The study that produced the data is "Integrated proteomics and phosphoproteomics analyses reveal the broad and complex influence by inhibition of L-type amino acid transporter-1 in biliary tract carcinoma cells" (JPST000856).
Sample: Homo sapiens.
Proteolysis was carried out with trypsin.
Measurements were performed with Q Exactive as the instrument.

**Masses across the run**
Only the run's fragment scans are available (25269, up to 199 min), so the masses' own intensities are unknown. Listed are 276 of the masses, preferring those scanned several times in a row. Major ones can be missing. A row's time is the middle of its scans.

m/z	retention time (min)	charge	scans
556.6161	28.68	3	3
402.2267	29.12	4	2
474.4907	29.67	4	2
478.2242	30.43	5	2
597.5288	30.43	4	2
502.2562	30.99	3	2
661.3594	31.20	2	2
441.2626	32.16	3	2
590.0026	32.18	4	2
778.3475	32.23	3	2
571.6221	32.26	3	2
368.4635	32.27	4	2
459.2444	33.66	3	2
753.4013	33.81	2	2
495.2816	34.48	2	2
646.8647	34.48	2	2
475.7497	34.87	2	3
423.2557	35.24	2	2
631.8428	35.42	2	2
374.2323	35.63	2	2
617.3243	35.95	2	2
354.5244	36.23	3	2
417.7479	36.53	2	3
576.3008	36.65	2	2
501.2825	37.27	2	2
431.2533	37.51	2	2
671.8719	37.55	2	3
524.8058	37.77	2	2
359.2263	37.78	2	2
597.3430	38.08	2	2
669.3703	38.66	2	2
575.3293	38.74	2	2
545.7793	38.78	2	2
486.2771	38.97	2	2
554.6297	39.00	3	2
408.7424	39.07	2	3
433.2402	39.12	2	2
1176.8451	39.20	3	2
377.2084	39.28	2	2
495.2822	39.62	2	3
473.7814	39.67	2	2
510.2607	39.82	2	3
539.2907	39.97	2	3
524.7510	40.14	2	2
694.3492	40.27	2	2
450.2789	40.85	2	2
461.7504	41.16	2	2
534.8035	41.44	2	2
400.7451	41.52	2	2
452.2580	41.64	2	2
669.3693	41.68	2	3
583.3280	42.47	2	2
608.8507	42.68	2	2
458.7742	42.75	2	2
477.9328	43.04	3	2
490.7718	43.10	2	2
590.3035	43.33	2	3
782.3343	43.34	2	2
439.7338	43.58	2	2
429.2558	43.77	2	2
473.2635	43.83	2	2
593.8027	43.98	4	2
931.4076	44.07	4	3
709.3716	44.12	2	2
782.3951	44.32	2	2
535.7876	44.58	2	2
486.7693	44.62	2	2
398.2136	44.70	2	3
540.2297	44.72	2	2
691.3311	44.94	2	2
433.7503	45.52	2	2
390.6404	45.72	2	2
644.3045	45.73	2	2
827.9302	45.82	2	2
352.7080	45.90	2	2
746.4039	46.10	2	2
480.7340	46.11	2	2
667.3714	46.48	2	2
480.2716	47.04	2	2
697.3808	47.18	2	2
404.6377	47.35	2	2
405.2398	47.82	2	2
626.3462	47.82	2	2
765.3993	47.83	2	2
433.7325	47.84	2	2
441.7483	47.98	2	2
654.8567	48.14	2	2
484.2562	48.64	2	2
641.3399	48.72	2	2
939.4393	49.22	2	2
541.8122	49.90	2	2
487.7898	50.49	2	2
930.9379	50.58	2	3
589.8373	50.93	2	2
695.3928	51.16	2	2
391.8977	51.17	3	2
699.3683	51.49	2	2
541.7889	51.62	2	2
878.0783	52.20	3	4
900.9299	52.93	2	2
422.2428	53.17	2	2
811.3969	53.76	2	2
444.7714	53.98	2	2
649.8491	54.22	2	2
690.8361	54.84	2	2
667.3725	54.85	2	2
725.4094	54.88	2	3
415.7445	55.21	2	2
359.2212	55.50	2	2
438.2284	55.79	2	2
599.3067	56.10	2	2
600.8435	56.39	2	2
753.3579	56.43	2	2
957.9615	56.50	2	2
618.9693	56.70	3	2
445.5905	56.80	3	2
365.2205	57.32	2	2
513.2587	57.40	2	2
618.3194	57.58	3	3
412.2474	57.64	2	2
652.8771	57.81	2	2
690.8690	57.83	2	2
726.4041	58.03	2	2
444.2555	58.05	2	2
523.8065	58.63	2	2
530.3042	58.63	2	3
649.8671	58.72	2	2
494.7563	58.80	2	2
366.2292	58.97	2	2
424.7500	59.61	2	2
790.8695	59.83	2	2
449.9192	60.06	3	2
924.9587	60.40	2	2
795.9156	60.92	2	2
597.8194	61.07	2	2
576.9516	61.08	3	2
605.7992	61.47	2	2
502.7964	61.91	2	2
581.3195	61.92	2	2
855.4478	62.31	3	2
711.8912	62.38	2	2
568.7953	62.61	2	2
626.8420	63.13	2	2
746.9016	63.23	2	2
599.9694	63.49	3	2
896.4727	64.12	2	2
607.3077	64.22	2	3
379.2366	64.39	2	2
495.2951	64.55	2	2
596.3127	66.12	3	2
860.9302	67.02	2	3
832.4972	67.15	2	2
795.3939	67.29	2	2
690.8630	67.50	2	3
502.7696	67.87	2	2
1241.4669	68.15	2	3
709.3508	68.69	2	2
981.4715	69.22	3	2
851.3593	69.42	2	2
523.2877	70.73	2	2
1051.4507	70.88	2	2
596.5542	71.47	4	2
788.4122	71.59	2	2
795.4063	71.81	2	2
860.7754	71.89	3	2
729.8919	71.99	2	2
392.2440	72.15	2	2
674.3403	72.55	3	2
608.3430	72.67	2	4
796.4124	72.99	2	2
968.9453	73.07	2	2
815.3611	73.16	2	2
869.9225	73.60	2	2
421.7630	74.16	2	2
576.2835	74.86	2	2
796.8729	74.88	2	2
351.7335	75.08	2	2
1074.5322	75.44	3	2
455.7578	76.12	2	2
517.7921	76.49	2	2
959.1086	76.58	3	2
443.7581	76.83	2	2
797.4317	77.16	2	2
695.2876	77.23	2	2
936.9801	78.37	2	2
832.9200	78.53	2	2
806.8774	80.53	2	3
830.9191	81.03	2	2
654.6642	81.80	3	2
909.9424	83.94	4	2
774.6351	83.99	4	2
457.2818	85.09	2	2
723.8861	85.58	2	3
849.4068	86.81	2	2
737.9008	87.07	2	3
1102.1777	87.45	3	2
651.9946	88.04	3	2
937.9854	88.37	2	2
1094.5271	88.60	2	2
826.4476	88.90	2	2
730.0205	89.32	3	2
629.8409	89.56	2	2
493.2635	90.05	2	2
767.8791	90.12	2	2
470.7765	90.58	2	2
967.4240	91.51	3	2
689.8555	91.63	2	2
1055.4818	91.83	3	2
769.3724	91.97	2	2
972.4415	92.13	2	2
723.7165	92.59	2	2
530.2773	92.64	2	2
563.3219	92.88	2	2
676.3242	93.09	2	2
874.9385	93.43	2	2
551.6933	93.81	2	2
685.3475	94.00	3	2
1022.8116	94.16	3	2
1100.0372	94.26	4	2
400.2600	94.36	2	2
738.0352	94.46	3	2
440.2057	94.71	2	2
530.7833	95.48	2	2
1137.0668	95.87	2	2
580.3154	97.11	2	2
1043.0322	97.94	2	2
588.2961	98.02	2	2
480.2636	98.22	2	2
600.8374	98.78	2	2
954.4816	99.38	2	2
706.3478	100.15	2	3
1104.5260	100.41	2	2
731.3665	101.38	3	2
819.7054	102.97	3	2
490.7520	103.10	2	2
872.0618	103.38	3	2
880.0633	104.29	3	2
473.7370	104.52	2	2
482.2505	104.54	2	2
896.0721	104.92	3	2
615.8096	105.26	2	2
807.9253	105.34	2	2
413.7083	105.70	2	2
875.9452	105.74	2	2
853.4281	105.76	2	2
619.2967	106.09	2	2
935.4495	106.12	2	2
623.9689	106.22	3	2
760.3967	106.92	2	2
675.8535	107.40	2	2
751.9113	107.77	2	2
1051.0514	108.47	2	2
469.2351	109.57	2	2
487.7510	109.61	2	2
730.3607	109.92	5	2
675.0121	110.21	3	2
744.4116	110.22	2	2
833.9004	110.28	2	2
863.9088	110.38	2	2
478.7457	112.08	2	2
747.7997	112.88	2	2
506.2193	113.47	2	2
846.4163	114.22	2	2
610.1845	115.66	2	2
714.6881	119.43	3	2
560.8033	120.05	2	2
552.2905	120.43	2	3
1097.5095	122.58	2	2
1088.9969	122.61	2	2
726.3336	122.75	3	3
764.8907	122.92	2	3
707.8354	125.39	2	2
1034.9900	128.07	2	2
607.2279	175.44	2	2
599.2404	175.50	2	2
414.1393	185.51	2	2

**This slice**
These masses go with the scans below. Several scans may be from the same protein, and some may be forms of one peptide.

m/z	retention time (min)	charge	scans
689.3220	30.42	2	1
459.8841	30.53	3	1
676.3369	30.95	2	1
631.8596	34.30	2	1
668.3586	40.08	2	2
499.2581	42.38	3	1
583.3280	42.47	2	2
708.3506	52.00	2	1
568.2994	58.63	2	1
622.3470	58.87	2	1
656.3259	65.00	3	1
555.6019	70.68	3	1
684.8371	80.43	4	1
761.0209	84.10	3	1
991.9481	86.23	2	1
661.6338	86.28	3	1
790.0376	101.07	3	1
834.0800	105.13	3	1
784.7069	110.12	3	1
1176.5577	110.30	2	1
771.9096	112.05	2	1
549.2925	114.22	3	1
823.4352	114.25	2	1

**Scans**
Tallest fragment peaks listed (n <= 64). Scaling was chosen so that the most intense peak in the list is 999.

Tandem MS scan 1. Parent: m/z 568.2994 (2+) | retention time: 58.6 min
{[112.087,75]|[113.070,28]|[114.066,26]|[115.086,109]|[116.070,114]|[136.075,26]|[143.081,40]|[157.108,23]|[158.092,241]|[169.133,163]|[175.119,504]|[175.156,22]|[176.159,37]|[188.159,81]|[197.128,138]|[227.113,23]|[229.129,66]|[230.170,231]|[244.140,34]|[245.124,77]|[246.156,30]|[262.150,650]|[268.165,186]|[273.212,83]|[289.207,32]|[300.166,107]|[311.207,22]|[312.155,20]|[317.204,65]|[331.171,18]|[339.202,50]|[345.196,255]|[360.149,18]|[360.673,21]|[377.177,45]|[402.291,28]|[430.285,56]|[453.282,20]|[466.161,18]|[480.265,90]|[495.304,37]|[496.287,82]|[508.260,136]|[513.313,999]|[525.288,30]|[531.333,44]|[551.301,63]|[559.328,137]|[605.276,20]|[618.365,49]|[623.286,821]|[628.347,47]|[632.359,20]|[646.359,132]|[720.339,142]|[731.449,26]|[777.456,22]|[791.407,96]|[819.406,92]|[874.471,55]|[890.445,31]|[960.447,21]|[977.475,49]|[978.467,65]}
Sequence: (tmt)-DYDPVAAR [0.99]
From: Microtubule-associated protein RP/EB family member 1 (MAPRE1, Q15691)
Peak annotations:
ion	m/z
y_1	175.119
y_2	246.156
y_5	513.313
y_7	791.407
b_1	345.196
b_2	508.260
b_3	623.286
b_4	720.339
b_5	819.406
b_6	890.445
y_1-H2O	157.108
y_1-NH3	158.092
y_2-NH3	229.129
y_3-NH3	300.166
y_5-NH3	496.287
b_3-H2O	605.276
a_1	317.204
a_2	480.265
int AA-CO	115.086
int AA	143.081
int PV-CO	169.133
int PV	197.128
int PVA	268.165
int DPV	312.155
int PVAA	339.202
imm. R-NH3	112.087
imm. Y	136.075
tag ion	230.170

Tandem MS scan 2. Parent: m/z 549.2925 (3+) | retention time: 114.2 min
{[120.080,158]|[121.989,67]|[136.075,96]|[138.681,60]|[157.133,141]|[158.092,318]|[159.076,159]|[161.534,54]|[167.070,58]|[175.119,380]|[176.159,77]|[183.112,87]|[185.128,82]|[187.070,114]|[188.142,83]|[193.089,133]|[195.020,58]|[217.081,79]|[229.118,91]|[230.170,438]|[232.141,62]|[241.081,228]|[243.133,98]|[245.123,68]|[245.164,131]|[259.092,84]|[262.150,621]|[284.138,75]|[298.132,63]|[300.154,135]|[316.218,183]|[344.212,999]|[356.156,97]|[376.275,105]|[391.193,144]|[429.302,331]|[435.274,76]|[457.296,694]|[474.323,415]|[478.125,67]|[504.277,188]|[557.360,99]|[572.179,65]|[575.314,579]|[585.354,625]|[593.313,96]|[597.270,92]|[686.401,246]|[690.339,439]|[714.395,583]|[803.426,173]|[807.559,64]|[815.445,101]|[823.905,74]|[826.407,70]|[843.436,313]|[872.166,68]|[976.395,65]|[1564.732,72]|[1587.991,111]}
Sequence: (tmt)-NLQEEIDALESR [0.99]
From: Prefoldin subunit 4 (PFDN4, Q9NQP4)
Peak annotations:
ion	m/z
y_1	175.119
y_2	262.150
y_3	391.193
y_4	504.277
y_5	575.314
y_6	690.339
y_7	803.426
b_1	344.212
b_2	457.296
b_3	585.354
b_4	714.395
b_5	843.436
y_1-NH3	158.092
y_2-NH3	245.123
b_5-NH3	826.407
a_1	316.218
a_2	429.302
a_3	557.360
a_4	686.401
a_5	815.445
int AL-CO	157.133
int DA-CO	159.076
int AL	185.128
int DA	187.070
int ES	217.081
int ID	229.118
int EE-H2O	241.081
int EI	243.133
int EE	259.092
int IDA	300.154
tag ion	230.170

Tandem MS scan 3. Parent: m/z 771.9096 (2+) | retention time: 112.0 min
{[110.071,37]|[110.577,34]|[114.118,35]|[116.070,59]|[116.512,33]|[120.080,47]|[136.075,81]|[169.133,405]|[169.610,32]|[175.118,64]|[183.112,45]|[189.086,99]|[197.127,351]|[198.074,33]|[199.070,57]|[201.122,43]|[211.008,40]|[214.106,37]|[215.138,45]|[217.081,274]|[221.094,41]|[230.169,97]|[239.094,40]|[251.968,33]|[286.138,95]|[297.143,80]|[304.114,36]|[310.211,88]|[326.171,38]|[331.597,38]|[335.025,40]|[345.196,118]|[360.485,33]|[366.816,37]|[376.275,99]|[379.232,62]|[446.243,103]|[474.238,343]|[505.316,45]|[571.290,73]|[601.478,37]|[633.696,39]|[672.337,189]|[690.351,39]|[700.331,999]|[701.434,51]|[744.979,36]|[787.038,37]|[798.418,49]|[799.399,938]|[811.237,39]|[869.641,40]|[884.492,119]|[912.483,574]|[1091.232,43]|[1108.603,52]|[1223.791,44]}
Sequence: (tmt)-DEPEVLPVLSES [0.80]; or another sequence or form [0.20]
From: Interleukin-18 receptor 1 (IL18R1, Q13478), if the peptide is right
Peak annotations:
ion	m/z
b_1	345.196
b_2	474.238
b_3	571.290
b_4	700.331
b_5	799.399
b_6	912.483
b_8	1108.603
y_2-H2O	217.081
y_3-H2O	304.114
a_2	446.243
a_4	672.337
a_6	884.492
int PV-CO	169.133
int LS-H2O	183.112
int PV	197.127
int LS	201.122
int VLP	310.211
int PEV	326.171
tag ion	230.169

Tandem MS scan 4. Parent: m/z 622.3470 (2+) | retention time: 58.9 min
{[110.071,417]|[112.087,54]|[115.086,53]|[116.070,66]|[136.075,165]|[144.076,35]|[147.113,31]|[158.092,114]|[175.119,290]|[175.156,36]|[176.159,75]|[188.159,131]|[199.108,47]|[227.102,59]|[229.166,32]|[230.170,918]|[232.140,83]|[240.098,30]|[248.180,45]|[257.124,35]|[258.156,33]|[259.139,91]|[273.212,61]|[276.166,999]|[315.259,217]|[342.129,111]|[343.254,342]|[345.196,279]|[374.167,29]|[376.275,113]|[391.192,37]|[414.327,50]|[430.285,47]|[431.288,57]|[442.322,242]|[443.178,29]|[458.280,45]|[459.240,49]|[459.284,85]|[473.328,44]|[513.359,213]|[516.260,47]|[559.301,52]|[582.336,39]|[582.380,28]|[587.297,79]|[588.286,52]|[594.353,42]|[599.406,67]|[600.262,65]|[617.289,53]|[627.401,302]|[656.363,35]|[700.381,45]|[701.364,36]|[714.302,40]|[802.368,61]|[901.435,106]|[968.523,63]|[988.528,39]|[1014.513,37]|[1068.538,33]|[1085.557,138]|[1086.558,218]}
Sequence: (tmt)-IVANPEDTR [0.99]
From: Small ribosomal subunit protein uS15m (MRPS15, P82914)
Peak annotations:
ion	m/z
y_1	175.119
y_2	276.166
y_3	391.192
y_5	617.289
y_7	802.368
y_8	901.435
b_1	343.254
b_2	442.322
b_3	513.359
b_4	627.401
b_7	968.523
y_1-NH3	158.092
y_2-H2O	258.156
y_2-NH3	259.139
y_3-NH3	374.167
y_5-NH3	600.262
y_6-NH3	714.302
a_1	315.259
a_2	414.327
a_4	599.406
int PE-CO	199.108
int PE	227.102
int PED	342.129
int PEDT	443.178
imm. R-NH3	112.087
tag ion	230.170

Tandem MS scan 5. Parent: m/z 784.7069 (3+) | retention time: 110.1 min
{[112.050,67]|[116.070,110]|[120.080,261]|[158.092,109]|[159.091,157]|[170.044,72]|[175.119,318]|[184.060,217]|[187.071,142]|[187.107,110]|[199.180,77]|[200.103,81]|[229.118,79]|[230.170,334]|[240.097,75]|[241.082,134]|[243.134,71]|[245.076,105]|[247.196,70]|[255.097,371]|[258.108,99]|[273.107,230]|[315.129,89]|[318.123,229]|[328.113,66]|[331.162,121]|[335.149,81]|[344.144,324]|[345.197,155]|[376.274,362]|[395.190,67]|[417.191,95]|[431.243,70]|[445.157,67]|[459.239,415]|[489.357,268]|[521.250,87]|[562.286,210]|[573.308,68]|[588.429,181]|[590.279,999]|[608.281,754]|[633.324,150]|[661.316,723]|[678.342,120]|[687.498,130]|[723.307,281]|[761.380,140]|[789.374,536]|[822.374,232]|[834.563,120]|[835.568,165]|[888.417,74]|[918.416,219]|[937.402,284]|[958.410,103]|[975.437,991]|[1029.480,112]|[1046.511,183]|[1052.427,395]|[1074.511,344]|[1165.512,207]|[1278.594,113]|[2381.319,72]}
Sequence: (tmt)-DNMAQEGVILDDVDSSVC(cam)R [0.99]
From: N-terminal Xaa-Pro-Lys N-methyltransferase 1 (NTMT1, Q9BV86)
Peak annotations:
ion	m/z
y_1	175.119
y_2	335.149
y_4	521.250
y_5	608.281
y_6	723.307
y_7	822.374
y_8	937.402
y_9	1052.427
y_10	1165.512
y_11	1278.594
b_1	345.197
b_2	459.239
b_3	590.279
b_4	661.316
b_5	789.374
b_6	918.416
b_7	975.437
b_8	1074.511
y_1-NH3	158.092
y_2-NH3	318.123
y_3-NH3	417.191
b_7-NH3	958.410
a_2	431.243
a_3	562.286
a_4	633.324
a_5	761.380
a_8	1046.511
int EG	187.071
int SV	187.107
int AQ	200.103
int LD	229.118
int QE-H2O	240.097
int QE	258.108
int QEG	315.129
int LDD	344.144
int DDVD	445.157
tag ion	230.170

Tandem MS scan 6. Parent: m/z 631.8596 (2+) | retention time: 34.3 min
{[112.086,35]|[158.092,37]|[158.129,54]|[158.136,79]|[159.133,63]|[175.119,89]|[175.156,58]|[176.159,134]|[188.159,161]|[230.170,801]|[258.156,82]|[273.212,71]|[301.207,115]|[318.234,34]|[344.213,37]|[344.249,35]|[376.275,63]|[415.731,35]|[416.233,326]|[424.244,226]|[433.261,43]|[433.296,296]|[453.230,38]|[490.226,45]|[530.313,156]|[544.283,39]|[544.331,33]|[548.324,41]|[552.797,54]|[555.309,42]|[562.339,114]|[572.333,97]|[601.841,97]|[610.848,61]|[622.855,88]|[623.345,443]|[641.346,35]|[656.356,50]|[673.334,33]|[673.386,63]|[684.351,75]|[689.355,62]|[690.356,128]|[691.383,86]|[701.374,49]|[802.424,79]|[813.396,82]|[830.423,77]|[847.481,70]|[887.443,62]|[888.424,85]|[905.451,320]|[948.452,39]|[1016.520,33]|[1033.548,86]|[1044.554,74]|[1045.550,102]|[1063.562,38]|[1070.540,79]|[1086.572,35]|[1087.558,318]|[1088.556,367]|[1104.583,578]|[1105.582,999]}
Sequence: (tmt)-ADREEGK(tmt) [0.99]
From: Polyglutamine-binding protein 1 (PQBP1, O60828)
Peak annotations:
ion	m/z
y_1	376.275
y_2	433.296
y_3	562.339
y_4	691.383
y_5	847.481
y_5²⁺	424.244
b_1	301.207
b_2	416.233
b_3	572.333
b_4	701.374
b_5	830.423
b_6	887.443
y_3-H2O	544.331
y_5-NH3²⁺	415.731
b_3-NH3	555.309
b_4-NH3	684.351
b_5-NH3	813.396
a_1	273.212
a_4	673.386
a_5	802.424
parent-H2O²⁺	622.855
parent-NH3²⁺	623.345
imm. R-NH3	112.086
tag ion	230.170

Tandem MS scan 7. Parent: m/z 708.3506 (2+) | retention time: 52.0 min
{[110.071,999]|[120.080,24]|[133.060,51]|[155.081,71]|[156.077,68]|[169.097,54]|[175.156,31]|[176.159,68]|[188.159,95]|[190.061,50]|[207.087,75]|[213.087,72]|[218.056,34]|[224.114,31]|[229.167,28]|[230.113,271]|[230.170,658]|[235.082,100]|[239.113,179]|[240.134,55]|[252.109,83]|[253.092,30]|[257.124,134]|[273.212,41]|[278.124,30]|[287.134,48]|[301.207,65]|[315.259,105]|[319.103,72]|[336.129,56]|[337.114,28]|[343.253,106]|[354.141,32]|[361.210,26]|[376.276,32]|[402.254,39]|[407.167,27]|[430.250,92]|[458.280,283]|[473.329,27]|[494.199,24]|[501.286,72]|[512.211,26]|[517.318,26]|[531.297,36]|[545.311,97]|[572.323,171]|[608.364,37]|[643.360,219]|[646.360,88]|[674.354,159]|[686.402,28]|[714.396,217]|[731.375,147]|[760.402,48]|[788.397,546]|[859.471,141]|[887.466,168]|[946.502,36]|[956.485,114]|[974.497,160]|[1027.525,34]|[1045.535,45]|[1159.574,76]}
Sequence: unassigned

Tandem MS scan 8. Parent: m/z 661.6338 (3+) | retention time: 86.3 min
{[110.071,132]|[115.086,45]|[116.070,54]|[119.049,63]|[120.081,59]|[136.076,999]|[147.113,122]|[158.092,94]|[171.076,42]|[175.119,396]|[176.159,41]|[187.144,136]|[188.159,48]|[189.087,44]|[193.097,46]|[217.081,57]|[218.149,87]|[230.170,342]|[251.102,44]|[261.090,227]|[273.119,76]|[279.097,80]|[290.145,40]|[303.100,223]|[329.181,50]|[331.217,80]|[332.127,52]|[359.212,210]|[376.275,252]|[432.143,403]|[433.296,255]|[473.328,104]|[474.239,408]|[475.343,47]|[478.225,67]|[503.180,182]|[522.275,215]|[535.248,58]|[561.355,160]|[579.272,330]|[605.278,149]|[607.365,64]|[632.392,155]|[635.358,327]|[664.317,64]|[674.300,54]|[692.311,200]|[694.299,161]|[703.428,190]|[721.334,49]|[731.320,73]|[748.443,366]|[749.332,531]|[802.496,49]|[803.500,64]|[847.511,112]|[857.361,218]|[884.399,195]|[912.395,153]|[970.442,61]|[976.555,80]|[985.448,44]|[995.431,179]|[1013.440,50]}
Sequence: (tmt)-EDMSGYTIYDTSTDR [0.99]
From: Interferon-stimulated gene 20 kDa protein (ISG20, Q96AZ6)
Peak annotations:
ion	m/z
y_1	175.119
y_2	290.145
y_4	478.225
y_5	579.272
y_6	694.299
y_7	857.361
y_8	970.442
b_1	359.212
b_2	474.239
b_3	605.278
b_4	692.311
b_5	749.332
b_6	912.395
b_7	1013.440
y_1-NH3	158.092
y_2-NH3	273.119
b_4-H2O	674.300
b_5-H2O	731.320
b_7-H2O	995.431
a_1	331.217
a_4	664.317
a_5	721.334
a_6	884.399
a_7	985.448
int TS-H2O	171.076
int TS	189.087
int DT	217.081
int YD-CO	251.102
int YD	279.097
imm. Y	136.076
tag ion	230.170

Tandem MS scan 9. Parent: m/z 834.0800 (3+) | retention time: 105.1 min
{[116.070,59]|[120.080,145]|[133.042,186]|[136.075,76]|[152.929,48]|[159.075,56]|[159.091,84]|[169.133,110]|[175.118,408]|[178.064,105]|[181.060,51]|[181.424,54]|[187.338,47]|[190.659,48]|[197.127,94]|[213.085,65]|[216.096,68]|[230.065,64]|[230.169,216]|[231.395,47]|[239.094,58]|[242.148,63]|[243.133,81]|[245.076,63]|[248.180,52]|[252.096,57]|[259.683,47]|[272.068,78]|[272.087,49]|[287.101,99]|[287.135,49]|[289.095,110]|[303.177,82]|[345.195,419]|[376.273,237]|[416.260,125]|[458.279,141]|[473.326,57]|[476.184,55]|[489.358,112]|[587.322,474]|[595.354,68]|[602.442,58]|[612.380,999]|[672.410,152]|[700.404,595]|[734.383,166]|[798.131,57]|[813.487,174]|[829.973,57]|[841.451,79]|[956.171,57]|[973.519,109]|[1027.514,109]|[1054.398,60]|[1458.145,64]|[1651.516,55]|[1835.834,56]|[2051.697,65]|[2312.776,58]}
Sequence: (tmt)-N(deam)IELIC(cam)QENEGENDPVLQR [0.99]
From: Microtubule-associated protein RP/EB family member 1 (MAPRE1, Q15691)
Peak annotations:
ion	m/z
y_1	175.118
y_2	303.177
y_3	416.260
y_5	612.380
y_7	841.451
y_9	1027.514
b_1	345.195
b_2	458.279
b_3	587.322
b_4	700.404
b_5	813.487
b_6	973.519
y_5-NH3	595.354
a_4	672.410
int PV-CO	169.133
int PV	197.127
int DP	213.085
int LQ	242.148
int IE	243.133
int C(cam)Q	289.095
imm. C(cam)	133.042
tag ion	230.169

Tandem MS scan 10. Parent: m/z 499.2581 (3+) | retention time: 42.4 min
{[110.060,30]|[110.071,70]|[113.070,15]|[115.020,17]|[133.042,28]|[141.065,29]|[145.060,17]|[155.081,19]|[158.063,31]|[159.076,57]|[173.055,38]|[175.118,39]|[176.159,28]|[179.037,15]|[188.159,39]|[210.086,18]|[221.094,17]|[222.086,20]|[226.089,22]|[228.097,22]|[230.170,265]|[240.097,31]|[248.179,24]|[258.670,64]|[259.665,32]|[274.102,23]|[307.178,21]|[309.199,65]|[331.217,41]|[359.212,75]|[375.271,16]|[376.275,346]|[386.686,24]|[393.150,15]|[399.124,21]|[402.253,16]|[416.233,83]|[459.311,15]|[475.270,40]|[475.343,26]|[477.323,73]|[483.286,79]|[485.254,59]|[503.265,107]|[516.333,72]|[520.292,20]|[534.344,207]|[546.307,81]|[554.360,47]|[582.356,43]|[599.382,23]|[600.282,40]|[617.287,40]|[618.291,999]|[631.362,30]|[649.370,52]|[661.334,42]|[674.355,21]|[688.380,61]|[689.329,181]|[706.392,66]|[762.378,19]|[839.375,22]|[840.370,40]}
Sequence: (tmt)-EGSDATGDGTK(tmt) [0.99]
From: Asparagine--tRNA ligase, cytoplasmic (NARS1, O43776)
Peak annotations:
ion	m/z
y_1	376.275
y_2	477.323
y_3	534.344
y_4	649.370
y_5	706.392
b_1	359.212
b_2	416.233
b_3	503.265
b_4	618.291
b_5	689.329
y_2-H2O	459.311
y_3-H2O	516.333
y_3-H2O²⁺	258.670
y_4-H2O	631.362
y_5-H2O	688.380
b_3-H2O	485.254
b_4-H2O	600.282
a_1	331.217
a_3	475.270
a_5	661.334
int TG-H2O	141.065
int GS	145.060
int TG	159.076
int GD	173.055
int SDA	274.102
tag ion	230.170

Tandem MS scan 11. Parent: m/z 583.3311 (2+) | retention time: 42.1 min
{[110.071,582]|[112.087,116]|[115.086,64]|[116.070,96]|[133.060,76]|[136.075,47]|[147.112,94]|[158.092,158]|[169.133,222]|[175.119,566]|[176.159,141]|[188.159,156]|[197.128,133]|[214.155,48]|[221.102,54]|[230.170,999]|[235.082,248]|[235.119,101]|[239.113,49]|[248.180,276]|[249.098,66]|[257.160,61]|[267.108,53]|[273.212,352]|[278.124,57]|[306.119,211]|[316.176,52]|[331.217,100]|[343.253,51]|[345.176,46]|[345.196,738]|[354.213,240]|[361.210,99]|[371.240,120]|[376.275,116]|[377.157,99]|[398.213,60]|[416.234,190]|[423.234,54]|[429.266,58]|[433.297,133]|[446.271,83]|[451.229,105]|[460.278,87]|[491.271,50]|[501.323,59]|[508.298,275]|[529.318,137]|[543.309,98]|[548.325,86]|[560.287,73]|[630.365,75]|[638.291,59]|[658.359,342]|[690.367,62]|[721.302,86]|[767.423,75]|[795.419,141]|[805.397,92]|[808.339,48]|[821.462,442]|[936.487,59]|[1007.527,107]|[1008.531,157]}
Sequence: (tmt)-N(deam)AIEHPVR [0.99]
From: Transmembrane 9 superfamily member 2 (TM9SF2, Q99805)
Peak annotations:
ion	m/z
y_1	175.119
y_3	371.240
y_4	508.298
y_7	821.462
b_1	345.196
b_2	416.234
b_3	529.318
b_4	658.359
b_5	795.419
b_5²⁺	398.213
y_1-NH3	158.092
y_2-NH3	257.160
y_3-NH3	354.213
y_4-NH3	491.271
a_3	501.323
a_4	630.365
a_5	767.423
int PV-CO	169.133
int PV	197.128
int HP	235.119
int EH-CO	239.113
int EH-H2O	249.098
int EH	267.108
int AIEH	451.229
imm. H	110.071
imm. R-NH3	112.087
tag ion	230.170

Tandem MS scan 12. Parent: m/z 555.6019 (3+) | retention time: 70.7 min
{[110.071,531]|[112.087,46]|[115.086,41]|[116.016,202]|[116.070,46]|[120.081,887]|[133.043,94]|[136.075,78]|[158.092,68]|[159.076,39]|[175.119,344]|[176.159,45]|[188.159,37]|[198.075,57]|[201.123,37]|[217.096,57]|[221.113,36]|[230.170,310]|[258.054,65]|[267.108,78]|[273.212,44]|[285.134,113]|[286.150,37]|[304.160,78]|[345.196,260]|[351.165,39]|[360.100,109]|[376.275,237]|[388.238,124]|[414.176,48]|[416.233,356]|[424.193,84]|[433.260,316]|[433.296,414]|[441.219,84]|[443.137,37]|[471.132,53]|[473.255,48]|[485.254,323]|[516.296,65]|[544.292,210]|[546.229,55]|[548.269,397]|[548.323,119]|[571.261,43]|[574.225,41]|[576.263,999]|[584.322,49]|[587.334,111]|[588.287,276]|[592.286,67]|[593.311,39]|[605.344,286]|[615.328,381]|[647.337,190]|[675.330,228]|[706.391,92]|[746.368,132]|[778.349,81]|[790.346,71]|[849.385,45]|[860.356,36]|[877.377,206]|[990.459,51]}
Sequence: (tmt)-DAC(cam)VISSDFHER [0.99]
From: Transmembrane 9 superfamily member 2 (TM9SF2, Q99805)
Peak annotations:
ion	m/z
y_1	175.119
y_2	304.160
y_3	441.219
y_3²⁺	221.113
y_4	588.287
y_6	790.346
y_7	877.377
y_8	990.459
b_1	345.196
b_2	416.233
b_3	576.263
b_4	675.330
y_1-NH3	158.092
y_2-H2O	286.150
y_3-NH3	424.193
y_4-NH3	571.261
y_7-NH3	860.356
a_2	388.238
a_3	548.269
a_4	647.337
int IS	201.123
int HE	267.108
int FH	285.134
int FHE	414.176
imm. H	110.071
imm. R-NH3	112.087
imm. F	120.081
imm. C(cam)	133.043
tag ion	230.170

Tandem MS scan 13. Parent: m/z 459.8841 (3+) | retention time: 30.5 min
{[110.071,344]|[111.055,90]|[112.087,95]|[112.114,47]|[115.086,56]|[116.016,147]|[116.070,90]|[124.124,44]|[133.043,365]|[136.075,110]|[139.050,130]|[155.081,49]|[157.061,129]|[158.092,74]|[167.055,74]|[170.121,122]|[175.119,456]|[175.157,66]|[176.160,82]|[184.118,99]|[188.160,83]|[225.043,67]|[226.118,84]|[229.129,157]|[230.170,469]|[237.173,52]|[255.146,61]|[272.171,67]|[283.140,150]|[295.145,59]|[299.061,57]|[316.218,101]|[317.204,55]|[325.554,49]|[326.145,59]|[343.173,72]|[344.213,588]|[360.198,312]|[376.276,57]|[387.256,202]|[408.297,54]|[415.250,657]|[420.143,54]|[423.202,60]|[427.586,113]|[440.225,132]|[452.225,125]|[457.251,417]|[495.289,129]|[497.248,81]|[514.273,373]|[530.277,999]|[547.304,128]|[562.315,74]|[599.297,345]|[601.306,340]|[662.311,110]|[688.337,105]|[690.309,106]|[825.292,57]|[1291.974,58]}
Sequence: (tmt)-NADC(cam)SSGPGQR [0.99]
From: Cancer-related nucleoside-triphosphatase (NTPCR, Q9BSD7)
Peak annotations:
ion	m/z
y_1	175.119
y_3	360.198
y_4	457.251
y_4²⁺	229.129
y_5	514.273
y_6	601.306
y_7	688.337
b_1	344.213
b_2	415.250
b_3	530.277
b_4	690.309
y_1-NH3	158.092
y_3-NH3	343.173
y_4-NH3	440.225
y_5-NH3	497.248
a_1	316.218
a_2	387.256
a_4	662.311
int GP	155.081
int PGQ	283.140
imm. R-NH3	112.087
imm. C(cam)	133.043
tag ion	230.170

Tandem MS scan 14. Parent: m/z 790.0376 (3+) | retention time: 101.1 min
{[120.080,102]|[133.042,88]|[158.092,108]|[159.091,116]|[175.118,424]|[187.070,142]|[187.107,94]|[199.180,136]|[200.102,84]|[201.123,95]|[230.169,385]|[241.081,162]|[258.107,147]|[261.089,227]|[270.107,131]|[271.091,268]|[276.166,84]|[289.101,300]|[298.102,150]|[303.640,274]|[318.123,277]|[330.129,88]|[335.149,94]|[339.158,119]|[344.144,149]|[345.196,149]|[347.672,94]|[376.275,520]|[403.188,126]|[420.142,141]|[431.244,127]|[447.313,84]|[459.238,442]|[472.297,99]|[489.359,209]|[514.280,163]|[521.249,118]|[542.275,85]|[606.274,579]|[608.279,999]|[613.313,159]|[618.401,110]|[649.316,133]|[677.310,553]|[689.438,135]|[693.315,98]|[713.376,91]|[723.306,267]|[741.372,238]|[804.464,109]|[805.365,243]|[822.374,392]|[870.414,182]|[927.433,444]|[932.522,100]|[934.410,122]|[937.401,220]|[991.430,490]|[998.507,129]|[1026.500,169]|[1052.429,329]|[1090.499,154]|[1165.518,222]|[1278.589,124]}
Relative to scan 5, the neutral mass is about 15.99 Da heavier. Shared peaks include that scan's y_4, y_5, y_6, y_7, y_8, y_9, y_10 and y_11. Shifted by that mass: scan 5's b_3 to 606.274, b_4 to 677.310, b_5 to 805.365, b_6 to 934.410, b_7 to 991.430.
Sequence: (tmt)-DNM(ox)AQEGVILDDVDSSVC(cam)R [0.99]
From: N-terminal Xaa-Pro-Lys N-methyltransferase 1 (NTMT1, Q9BV86)
Peak annotations:
ion	m/z
y_1	175.118
y_2	335.149
y_4	521.249
y_5	608.279
y_6	723.306
y_7	822.374
y_8	937.401
y_9	1052.429
y_10	1165.518
y_11	1278.589
b_1	345.196
b_2	459.238
b_3	606.274
b_4	677.310
b_5	805.365
b_6	934.410
b_7	991.430
b_8	1090.499
y_1-NH3	158.092
y_2-NH3	318.123
b_3-CH4SO	542.275
b_4-CH4SO	613.313
b_5-CH4SO	741.372
b_6-CH4SO	870.414
b_7-CH4SO	927.433
b_8-CH4SO	1026.500
a_2	431.244
a_4	649.316
int EG	187.070
int SV	187.107
int AQ	200.102
int QE	258.107
int DDV	330.129
int LDD	344.144
imm. C(cam)	133.042
tag ion	230.169

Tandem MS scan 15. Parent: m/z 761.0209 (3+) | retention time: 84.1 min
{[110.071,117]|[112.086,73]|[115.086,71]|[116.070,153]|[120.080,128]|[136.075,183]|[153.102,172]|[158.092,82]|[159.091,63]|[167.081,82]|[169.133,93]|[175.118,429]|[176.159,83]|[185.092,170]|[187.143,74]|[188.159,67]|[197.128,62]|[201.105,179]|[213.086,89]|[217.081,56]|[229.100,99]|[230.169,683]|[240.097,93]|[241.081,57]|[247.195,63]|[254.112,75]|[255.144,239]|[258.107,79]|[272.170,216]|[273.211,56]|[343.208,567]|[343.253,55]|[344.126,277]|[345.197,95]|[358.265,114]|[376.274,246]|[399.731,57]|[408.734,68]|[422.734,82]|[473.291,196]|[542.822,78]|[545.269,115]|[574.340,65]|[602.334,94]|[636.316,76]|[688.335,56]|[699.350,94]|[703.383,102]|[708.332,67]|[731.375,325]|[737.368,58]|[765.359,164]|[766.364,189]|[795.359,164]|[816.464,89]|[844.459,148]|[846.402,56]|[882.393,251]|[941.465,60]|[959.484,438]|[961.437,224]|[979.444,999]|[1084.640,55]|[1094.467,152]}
Sequence: K(tmt)DEELDPMDPSSYSDAPR [0.80]; or (tmt)-KDEELDPMDPSSYSDAPR [0.20]
Too few site-determining ions to place the modification firmly.
From: Polyglutamine-binding protein 1 (PQBP1, O60828)
Peak annotations (best match):
ion	m/z
y_1	175.118
y_2	272.170
y_3	343.208
y_5	545.269
y_6	708.332
y_7	795.359
y_8	882.393
y_9	979.444
y_10	1094.467
b_2	473.291
b_3	602.334
b_4	731.375
b_5	844.459
b_5²⁺	422.734
b_6	959.484
y_1-NH3	158.092
y_2-NH3	255.144
y_9-H2O	961.437
a_3	574.340
a_4	703.383
a_5	816.464
int PS-H2O	167.081
int PS	185.092
int PM-CO	201.105
int DP	213.086
int PM	229.100
int DPM	344.126
imm. R-NH3	112.086
imm. Y	136.075
tag ion	230.169

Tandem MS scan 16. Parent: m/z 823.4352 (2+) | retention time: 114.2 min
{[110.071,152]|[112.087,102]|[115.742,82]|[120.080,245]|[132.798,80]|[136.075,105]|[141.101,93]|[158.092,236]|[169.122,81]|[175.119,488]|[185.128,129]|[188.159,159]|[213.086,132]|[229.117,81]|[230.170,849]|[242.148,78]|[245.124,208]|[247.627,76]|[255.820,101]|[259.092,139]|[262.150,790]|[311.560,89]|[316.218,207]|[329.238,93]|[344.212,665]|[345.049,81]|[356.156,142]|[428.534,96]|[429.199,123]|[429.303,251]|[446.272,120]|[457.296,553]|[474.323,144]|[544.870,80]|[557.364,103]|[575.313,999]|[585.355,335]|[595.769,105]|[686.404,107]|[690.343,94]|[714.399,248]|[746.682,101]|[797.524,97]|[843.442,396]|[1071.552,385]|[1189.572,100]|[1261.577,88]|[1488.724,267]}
The same neutral mass as scan 2, at another charge and at about the same time. Shared peaks include that scan's b_2, b_3, b_4, b_5, y_1, y_2, y_5 and y_6.
Sequence: (tmt)-NLQEEIDALESR [0.99]
From: Prefoldin subunit 4 (PFDN4, Q9NQP4)
Peak annotations:
ion	m/z
y_1	175.119
y_2	262.150
y_5	575.313
y_6	690.343
y_10	1189.572
b_1	344.212
b_2	457.296
b_3	585.355
b_4	714.399
b_5	843.442
b_7	1071.552
y_1-NH3	158.092
y_2-NH3	245.124
a_1	316.218
a_2	429.303
a_3	557.364
a_4	686.404
int AL	185.128
int ID	229.117
int LQ	242.148
int EE	259.092
int EIDA	429.199
imm. R-NH3	112.087
tag ion	230.170

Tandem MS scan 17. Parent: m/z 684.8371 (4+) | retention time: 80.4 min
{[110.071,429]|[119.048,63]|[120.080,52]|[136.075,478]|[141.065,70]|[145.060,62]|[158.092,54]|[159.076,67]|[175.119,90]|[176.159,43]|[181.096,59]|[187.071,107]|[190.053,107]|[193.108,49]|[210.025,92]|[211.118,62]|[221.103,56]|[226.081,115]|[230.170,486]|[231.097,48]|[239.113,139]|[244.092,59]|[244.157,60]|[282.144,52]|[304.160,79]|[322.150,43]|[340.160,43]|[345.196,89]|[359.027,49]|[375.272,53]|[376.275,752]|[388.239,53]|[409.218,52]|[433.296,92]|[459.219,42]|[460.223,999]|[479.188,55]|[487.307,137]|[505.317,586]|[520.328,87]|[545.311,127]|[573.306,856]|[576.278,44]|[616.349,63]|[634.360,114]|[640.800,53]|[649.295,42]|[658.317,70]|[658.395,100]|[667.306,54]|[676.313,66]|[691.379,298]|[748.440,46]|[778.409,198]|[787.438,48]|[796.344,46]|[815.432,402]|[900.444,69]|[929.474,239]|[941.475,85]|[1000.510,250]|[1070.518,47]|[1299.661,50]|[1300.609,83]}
Sequence: (tmt)-DDIIENAPTTHTEEYSGEEK(tmt) [0.99]
From: Protein arginine N-methyltransferase 5 (PRMT5, O14744)
Peak annotations:
ion	m/z
y_1	376.275
y_2	505.317
y_3	634.360
y_4	691.379
y_5	778.409
y_6	941.475
y_7	1070.518
y_9	1300.609
b_1	345.196
b_2	460.223
b_3	573.306
b_5	815.432
b_6	929.474
b_7	1000.510
b_10	1299.661
y_2-H2O	487.307
y_2-H2O²⁺	244.157
y_3-H2O	616.349
a_3	545.311
a_5	787.438
int SG	145.060
int GE-CO	159.076
int GE	187.071
int TH-CO	211.118
int TH-H2O	221.103
int EN-H2O	226.081
int TE	231.097
int TH	239.113
int EN	244.092
int TTH-H2O	322.150
int TTH	340.160
int PTTHTE	667.306
imm. H	110.071
imm. Y	136.075
tag ion	230.170

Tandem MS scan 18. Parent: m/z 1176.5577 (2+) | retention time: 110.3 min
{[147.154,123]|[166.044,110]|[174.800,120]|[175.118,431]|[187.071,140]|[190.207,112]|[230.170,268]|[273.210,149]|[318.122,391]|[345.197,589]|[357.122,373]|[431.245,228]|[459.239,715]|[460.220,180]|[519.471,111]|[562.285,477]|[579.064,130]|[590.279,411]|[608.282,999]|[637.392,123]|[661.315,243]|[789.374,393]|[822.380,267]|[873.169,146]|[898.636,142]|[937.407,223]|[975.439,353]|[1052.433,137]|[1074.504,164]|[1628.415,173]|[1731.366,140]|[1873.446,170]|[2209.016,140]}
Same neutral mass as scan 5, in a different charge state and at about the same time. The peaks in common include that scan's b_5, b_7, b_8, y_1, y_5, y_7, y_8 and y_9.
Sequence: (tmt)-DNMAQEGVILDDVDSSVC(cam)R [0.99]
From: N-terminal Xaa-Pro-Lys N-methyltransferase 1 (NTMT1, Q9BV86)
Peak annotations:
ion	m/z
y_1	175.118
y_5	608.282
y_7	822.380
y_8	937.407
y_9	1052.433
b_1	345.197
b_2	459.239
b_3	590.279
b_4	661.315
b_5	789.374
b_7	975.439
b_8	1074.504
y_2-NH3	318.122
a_2	431.245
a_3	562.285
int EG	187.071
tag ion	230.170

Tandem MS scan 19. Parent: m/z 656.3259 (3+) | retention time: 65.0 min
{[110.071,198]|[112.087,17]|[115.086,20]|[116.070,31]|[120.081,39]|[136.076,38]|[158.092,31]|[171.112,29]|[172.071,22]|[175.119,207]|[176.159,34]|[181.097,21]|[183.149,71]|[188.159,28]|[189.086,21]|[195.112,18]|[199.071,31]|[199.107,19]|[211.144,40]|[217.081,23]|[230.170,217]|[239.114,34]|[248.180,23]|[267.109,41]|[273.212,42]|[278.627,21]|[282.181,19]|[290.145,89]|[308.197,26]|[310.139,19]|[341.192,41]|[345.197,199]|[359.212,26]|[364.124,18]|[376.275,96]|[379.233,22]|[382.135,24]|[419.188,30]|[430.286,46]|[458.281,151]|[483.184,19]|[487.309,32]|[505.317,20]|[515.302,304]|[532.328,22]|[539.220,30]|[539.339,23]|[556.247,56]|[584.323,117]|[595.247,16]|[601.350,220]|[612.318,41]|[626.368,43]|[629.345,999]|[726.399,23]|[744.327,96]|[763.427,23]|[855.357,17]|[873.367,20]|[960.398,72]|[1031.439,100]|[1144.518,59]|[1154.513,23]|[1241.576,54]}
Sequence: (tmt)-DLGNPPLASESTHEDR [0.99]
From: Checkpoint protein HUS1 (HUS1, O60921)
Peak annotations:
ion	m/z
y_1	175.119
y_2	290.145
y_3	419.188
y_4	556.247
y_4²⁺	278.627
y_6	744.327
y_7	873.367
y_8	960.398
y_9	1031.439
y_10	1144.518
y_11	1241.576
b_1	345.197
b_2	458.281
b_3	515.302
b_4	629.345
b_5	726.399
y_1-NH3	158.092
y_4-NH3	539.220
y_7-H2O	855.357
b_4-NH3	612.318
a_2	430.286
a_3	487.309
a_4	601.350
int LG	171.112
int GN	172.071
int PL-CO	183.149
int ST	189.086
int PP	195.112
int SE-H2O	199.071
int PL	211.144
int SE	217.081
int TH	239.114
int HE	267.109
int PLA	282.181
int PPL	308.197
int HED-H2O	364.124
int PPLA	379.233
int HED	382.135
int THED	483.184
imm. H	110.071
imm. R-NH3	112.087
tag ion	230.170

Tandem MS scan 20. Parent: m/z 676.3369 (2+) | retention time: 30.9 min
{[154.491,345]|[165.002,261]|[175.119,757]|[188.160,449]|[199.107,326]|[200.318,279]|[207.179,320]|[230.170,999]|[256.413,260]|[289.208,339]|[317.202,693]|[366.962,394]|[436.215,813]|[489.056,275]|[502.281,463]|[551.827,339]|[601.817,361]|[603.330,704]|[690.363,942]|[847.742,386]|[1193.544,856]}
Sequence: (tmt)-SANTSPESSSR [0.99]
From: B-cell lymphoma 3 protein (BCL3, P20749)
Peak annotations:
ion	m/z
y_1	175.119
y_4	436.215
b_1	317.202
b_3	502.281
b_4	603.330
b_5	690.363
a_1	289.208
tag ion	230.170

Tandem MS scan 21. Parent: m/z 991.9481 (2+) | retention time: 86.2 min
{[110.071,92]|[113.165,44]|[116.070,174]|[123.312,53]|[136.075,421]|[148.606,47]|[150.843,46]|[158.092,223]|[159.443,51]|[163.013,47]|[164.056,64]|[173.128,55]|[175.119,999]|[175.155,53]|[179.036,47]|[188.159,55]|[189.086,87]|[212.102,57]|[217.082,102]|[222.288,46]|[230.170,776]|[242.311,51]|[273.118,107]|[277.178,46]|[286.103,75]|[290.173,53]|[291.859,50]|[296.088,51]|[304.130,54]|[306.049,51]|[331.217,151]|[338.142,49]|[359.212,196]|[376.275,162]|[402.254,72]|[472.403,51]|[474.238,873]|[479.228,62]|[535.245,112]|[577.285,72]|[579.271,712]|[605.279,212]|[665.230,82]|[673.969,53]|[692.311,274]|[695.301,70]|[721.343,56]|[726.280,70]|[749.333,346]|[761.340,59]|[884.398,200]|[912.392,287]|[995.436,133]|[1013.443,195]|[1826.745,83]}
The same neutral mass as scan 8, at another charge and at about the same time. Shared peaks include that scan's b_2, b_3, b_4, b_5, b_6, b_7, y_1 and y_5.
Sequence: (tmt)-EDMSGYTIYDTSTDR [0.99]
From: Interferon-stimulated gene 20 kDa protein (ISG20, Q96AZ6)
Peak annotations:
ion	m/z
y_1	175.119
y_5	579.271
b_1	359.212
b_2	474.238
b_3	605.279
b_4	692.311
b_5	749.333
b_6	912.392
b_7	1013.443
y_1-NH3	158.092
y_2-NH3	273.118
b_7-H2O	995.436
a_1	331.217
a_3	577.285
a_6	884.398
int TS	189.086
int DT	217.082
imm. Y	136.075
tag ion	230.170

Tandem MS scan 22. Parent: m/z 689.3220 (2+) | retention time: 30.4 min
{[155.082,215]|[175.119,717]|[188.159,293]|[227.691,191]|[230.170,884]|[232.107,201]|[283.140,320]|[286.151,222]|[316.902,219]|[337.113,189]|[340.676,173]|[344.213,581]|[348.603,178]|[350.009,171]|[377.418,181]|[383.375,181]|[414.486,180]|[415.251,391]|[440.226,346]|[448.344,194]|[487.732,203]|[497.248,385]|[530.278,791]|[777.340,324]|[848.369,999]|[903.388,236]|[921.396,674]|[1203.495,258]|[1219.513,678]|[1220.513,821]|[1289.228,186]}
The same neutral mass as scan 13, in a different charge state and at about the same time. Shared peaks include scan 13's b_1, b_2, b_3 and y_1.
Sequence: (tmt)-NADC(cam)SSGPGQR [0.99]
From: Cancer-related nucleoside-triphosphatase (NTPCR, Q9BSD7)
Peak annotations:
ion	m/z
y_1	175.119
y_8	848.369
b_1	344.213
b_2	415.251
b_3	530.278
b_5	777.340
b_7	921.396
y_2-NH3	286.151
y_4-NH3	440.226
y_5-NH3	497.248
b_7-H2O	903.388
int GP	155.082
int PGQ	283.140
tag ion	230.170

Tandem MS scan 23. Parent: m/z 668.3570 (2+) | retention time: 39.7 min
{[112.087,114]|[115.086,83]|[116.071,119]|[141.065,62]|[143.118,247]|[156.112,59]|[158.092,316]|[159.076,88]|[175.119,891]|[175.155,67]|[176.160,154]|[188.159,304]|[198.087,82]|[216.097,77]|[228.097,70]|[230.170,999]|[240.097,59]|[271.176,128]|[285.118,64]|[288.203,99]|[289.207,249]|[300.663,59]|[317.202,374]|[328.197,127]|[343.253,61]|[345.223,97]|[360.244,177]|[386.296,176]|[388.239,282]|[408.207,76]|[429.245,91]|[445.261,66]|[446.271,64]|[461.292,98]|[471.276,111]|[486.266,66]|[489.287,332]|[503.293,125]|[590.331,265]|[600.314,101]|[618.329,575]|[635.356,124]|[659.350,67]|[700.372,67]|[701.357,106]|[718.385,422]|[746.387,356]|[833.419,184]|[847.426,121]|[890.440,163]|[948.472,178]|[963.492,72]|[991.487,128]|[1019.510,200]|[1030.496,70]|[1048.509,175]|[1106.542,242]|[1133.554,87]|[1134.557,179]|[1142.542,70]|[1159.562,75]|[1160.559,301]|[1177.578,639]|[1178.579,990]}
Sequence: (tmt)-SATEQSGTGIR [0.99]
From: Apoptosis-inducing factor 1, mitochondrial (AIFM1, O95831)
Peak annotations:
ion	m/z
y_1	175.119
y_2	288.203
y_3	345.223
y_4	446.271
y_5	503.293
y_6	590.331
y_7	718.385
y_8	847.426
y_9	948.472
y_10	1019.510
b_1	317.202
b_2	388.239
b_3	489.287
b_4	618.329
b_5	746.387
b_6	833.419
b_7	890.440
b_8	991.487
b_9	1048.509
y_1-NH3	158.092
y_2-NH3	271.176
y_3-NH3	328.197
y_4-NH3	429.245
y_5-NH3	486.266
y_7-H2O	700.372
y_7-NH3	701.357
b_3-H2O	471.276
b_4-H2O	600.314
b_9-H2O	1030.496
a_1	289.207
a_2	360.244
a_3	461.292
a_8	963.492
parent-H2O²⁺	659.350
int GT-H2O	141.065
int GT	159.076
int QS-H2O	198.087
int QS	216.097
imm. R-NH3	112.087
tag ion	230.170

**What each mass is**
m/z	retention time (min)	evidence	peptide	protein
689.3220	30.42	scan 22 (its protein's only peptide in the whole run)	(tmt)-NADC(cam)SSGPGQR	NTPCR (rests on one peptide)
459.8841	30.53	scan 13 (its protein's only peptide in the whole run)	(tmt)-NADC(cam)SSGPGQR	NTPCR (rests on one peptide)
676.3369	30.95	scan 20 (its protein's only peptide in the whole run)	(tmt)-SANTSPESSSR	BCL3 (rests on one peptide)
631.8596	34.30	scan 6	(tmt)-ADREEGK(tmt)	PQBP1
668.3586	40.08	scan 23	(tmt)-SATEQSGTGIR	AIFM1
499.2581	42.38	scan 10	(tmt)-EGSDATGDGTK(tmt)	NARS1
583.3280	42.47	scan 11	(tmt)-N(deam)AIEHPVR	TM9SF2
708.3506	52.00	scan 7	unlabelled	-
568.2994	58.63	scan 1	(tmt)-DYDPVAAR	MAPRE1
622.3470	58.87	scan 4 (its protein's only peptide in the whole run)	(tmt)-IVANPEDTR	MRPS15 (rests on one peptide)
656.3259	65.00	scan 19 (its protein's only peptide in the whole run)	(tmt)-DLGNPPLASESTHEDR	HUS1 (rests on one peptide)
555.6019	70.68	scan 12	(tmt)-DAC(cam)VISSDFHER	TM9SF2
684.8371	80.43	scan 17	(tmt)-DDIIENAPTTHTEEYSGEEK(tmt)	PRMT5
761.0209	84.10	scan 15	K(tmt)DEELDPMDPSSYSDAPR (site uncertain)	PQBP1
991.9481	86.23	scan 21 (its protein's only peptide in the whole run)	(tmt)-EDMSGYTIYDTSTDR	ISG20 (rests on one peptide)
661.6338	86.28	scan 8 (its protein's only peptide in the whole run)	(tmt)-EDMSGYTIYDTSTDR	ISG20 (rests on one peptide)
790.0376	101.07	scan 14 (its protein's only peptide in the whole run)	(tmt)-DNM(ox)AQEGVILDDVDSSVC(cam)R	NTMT1 (rests on one peptide)
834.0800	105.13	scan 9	(tmt)-N(deam)IELIC(cam)QENEGENDPVLQR	MAPRE1
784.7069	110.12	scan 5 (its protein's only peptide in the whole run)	(tmt)-DNMAQEGVILDDVDSSVC(cam)R	NTMT1 (rests on one peptide)
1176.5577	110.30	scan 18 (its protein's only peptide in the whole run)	(tmt)-DNMAQEGVILDDVDSSVC(cam)R	NTMT1 (rests on one peptide)
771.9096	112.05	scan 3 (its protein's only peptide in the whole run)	(tmt)-DEPEVLPVLSES (uncertain)	IL18R1, if the peptide is right (rests on one peptide)
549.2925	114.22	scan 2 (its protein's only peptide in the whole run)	(tmt)-NLQEEIDALESR	PFDN4 (rests on one peptide)
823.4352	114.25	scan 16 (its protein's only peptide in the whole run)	(tmt)-NLQEEIDALESR	PFDN4 (rests on one peptide)

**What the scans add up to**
- Scans 1 and 9: 2 peptides of Microtubule-associated protein RP/EB family member 1 (MAPRE1, Q15691). These scans cover residues 123-130 and 223-241 of its 268 residues.
- Scans 6 and 15: 2 peptides of Polyglutamine-binding protein 1 (PQBP1, O60828). These scans cover residues 168-174 and 197-214 of its 265 residues.
- Scans 11 and 12: 2 peptides of Transmembrane 9 superfamily member 2 (TM9SF2, Q99805). These scans cover residues 192-203 and 496-503 of its 663 residues.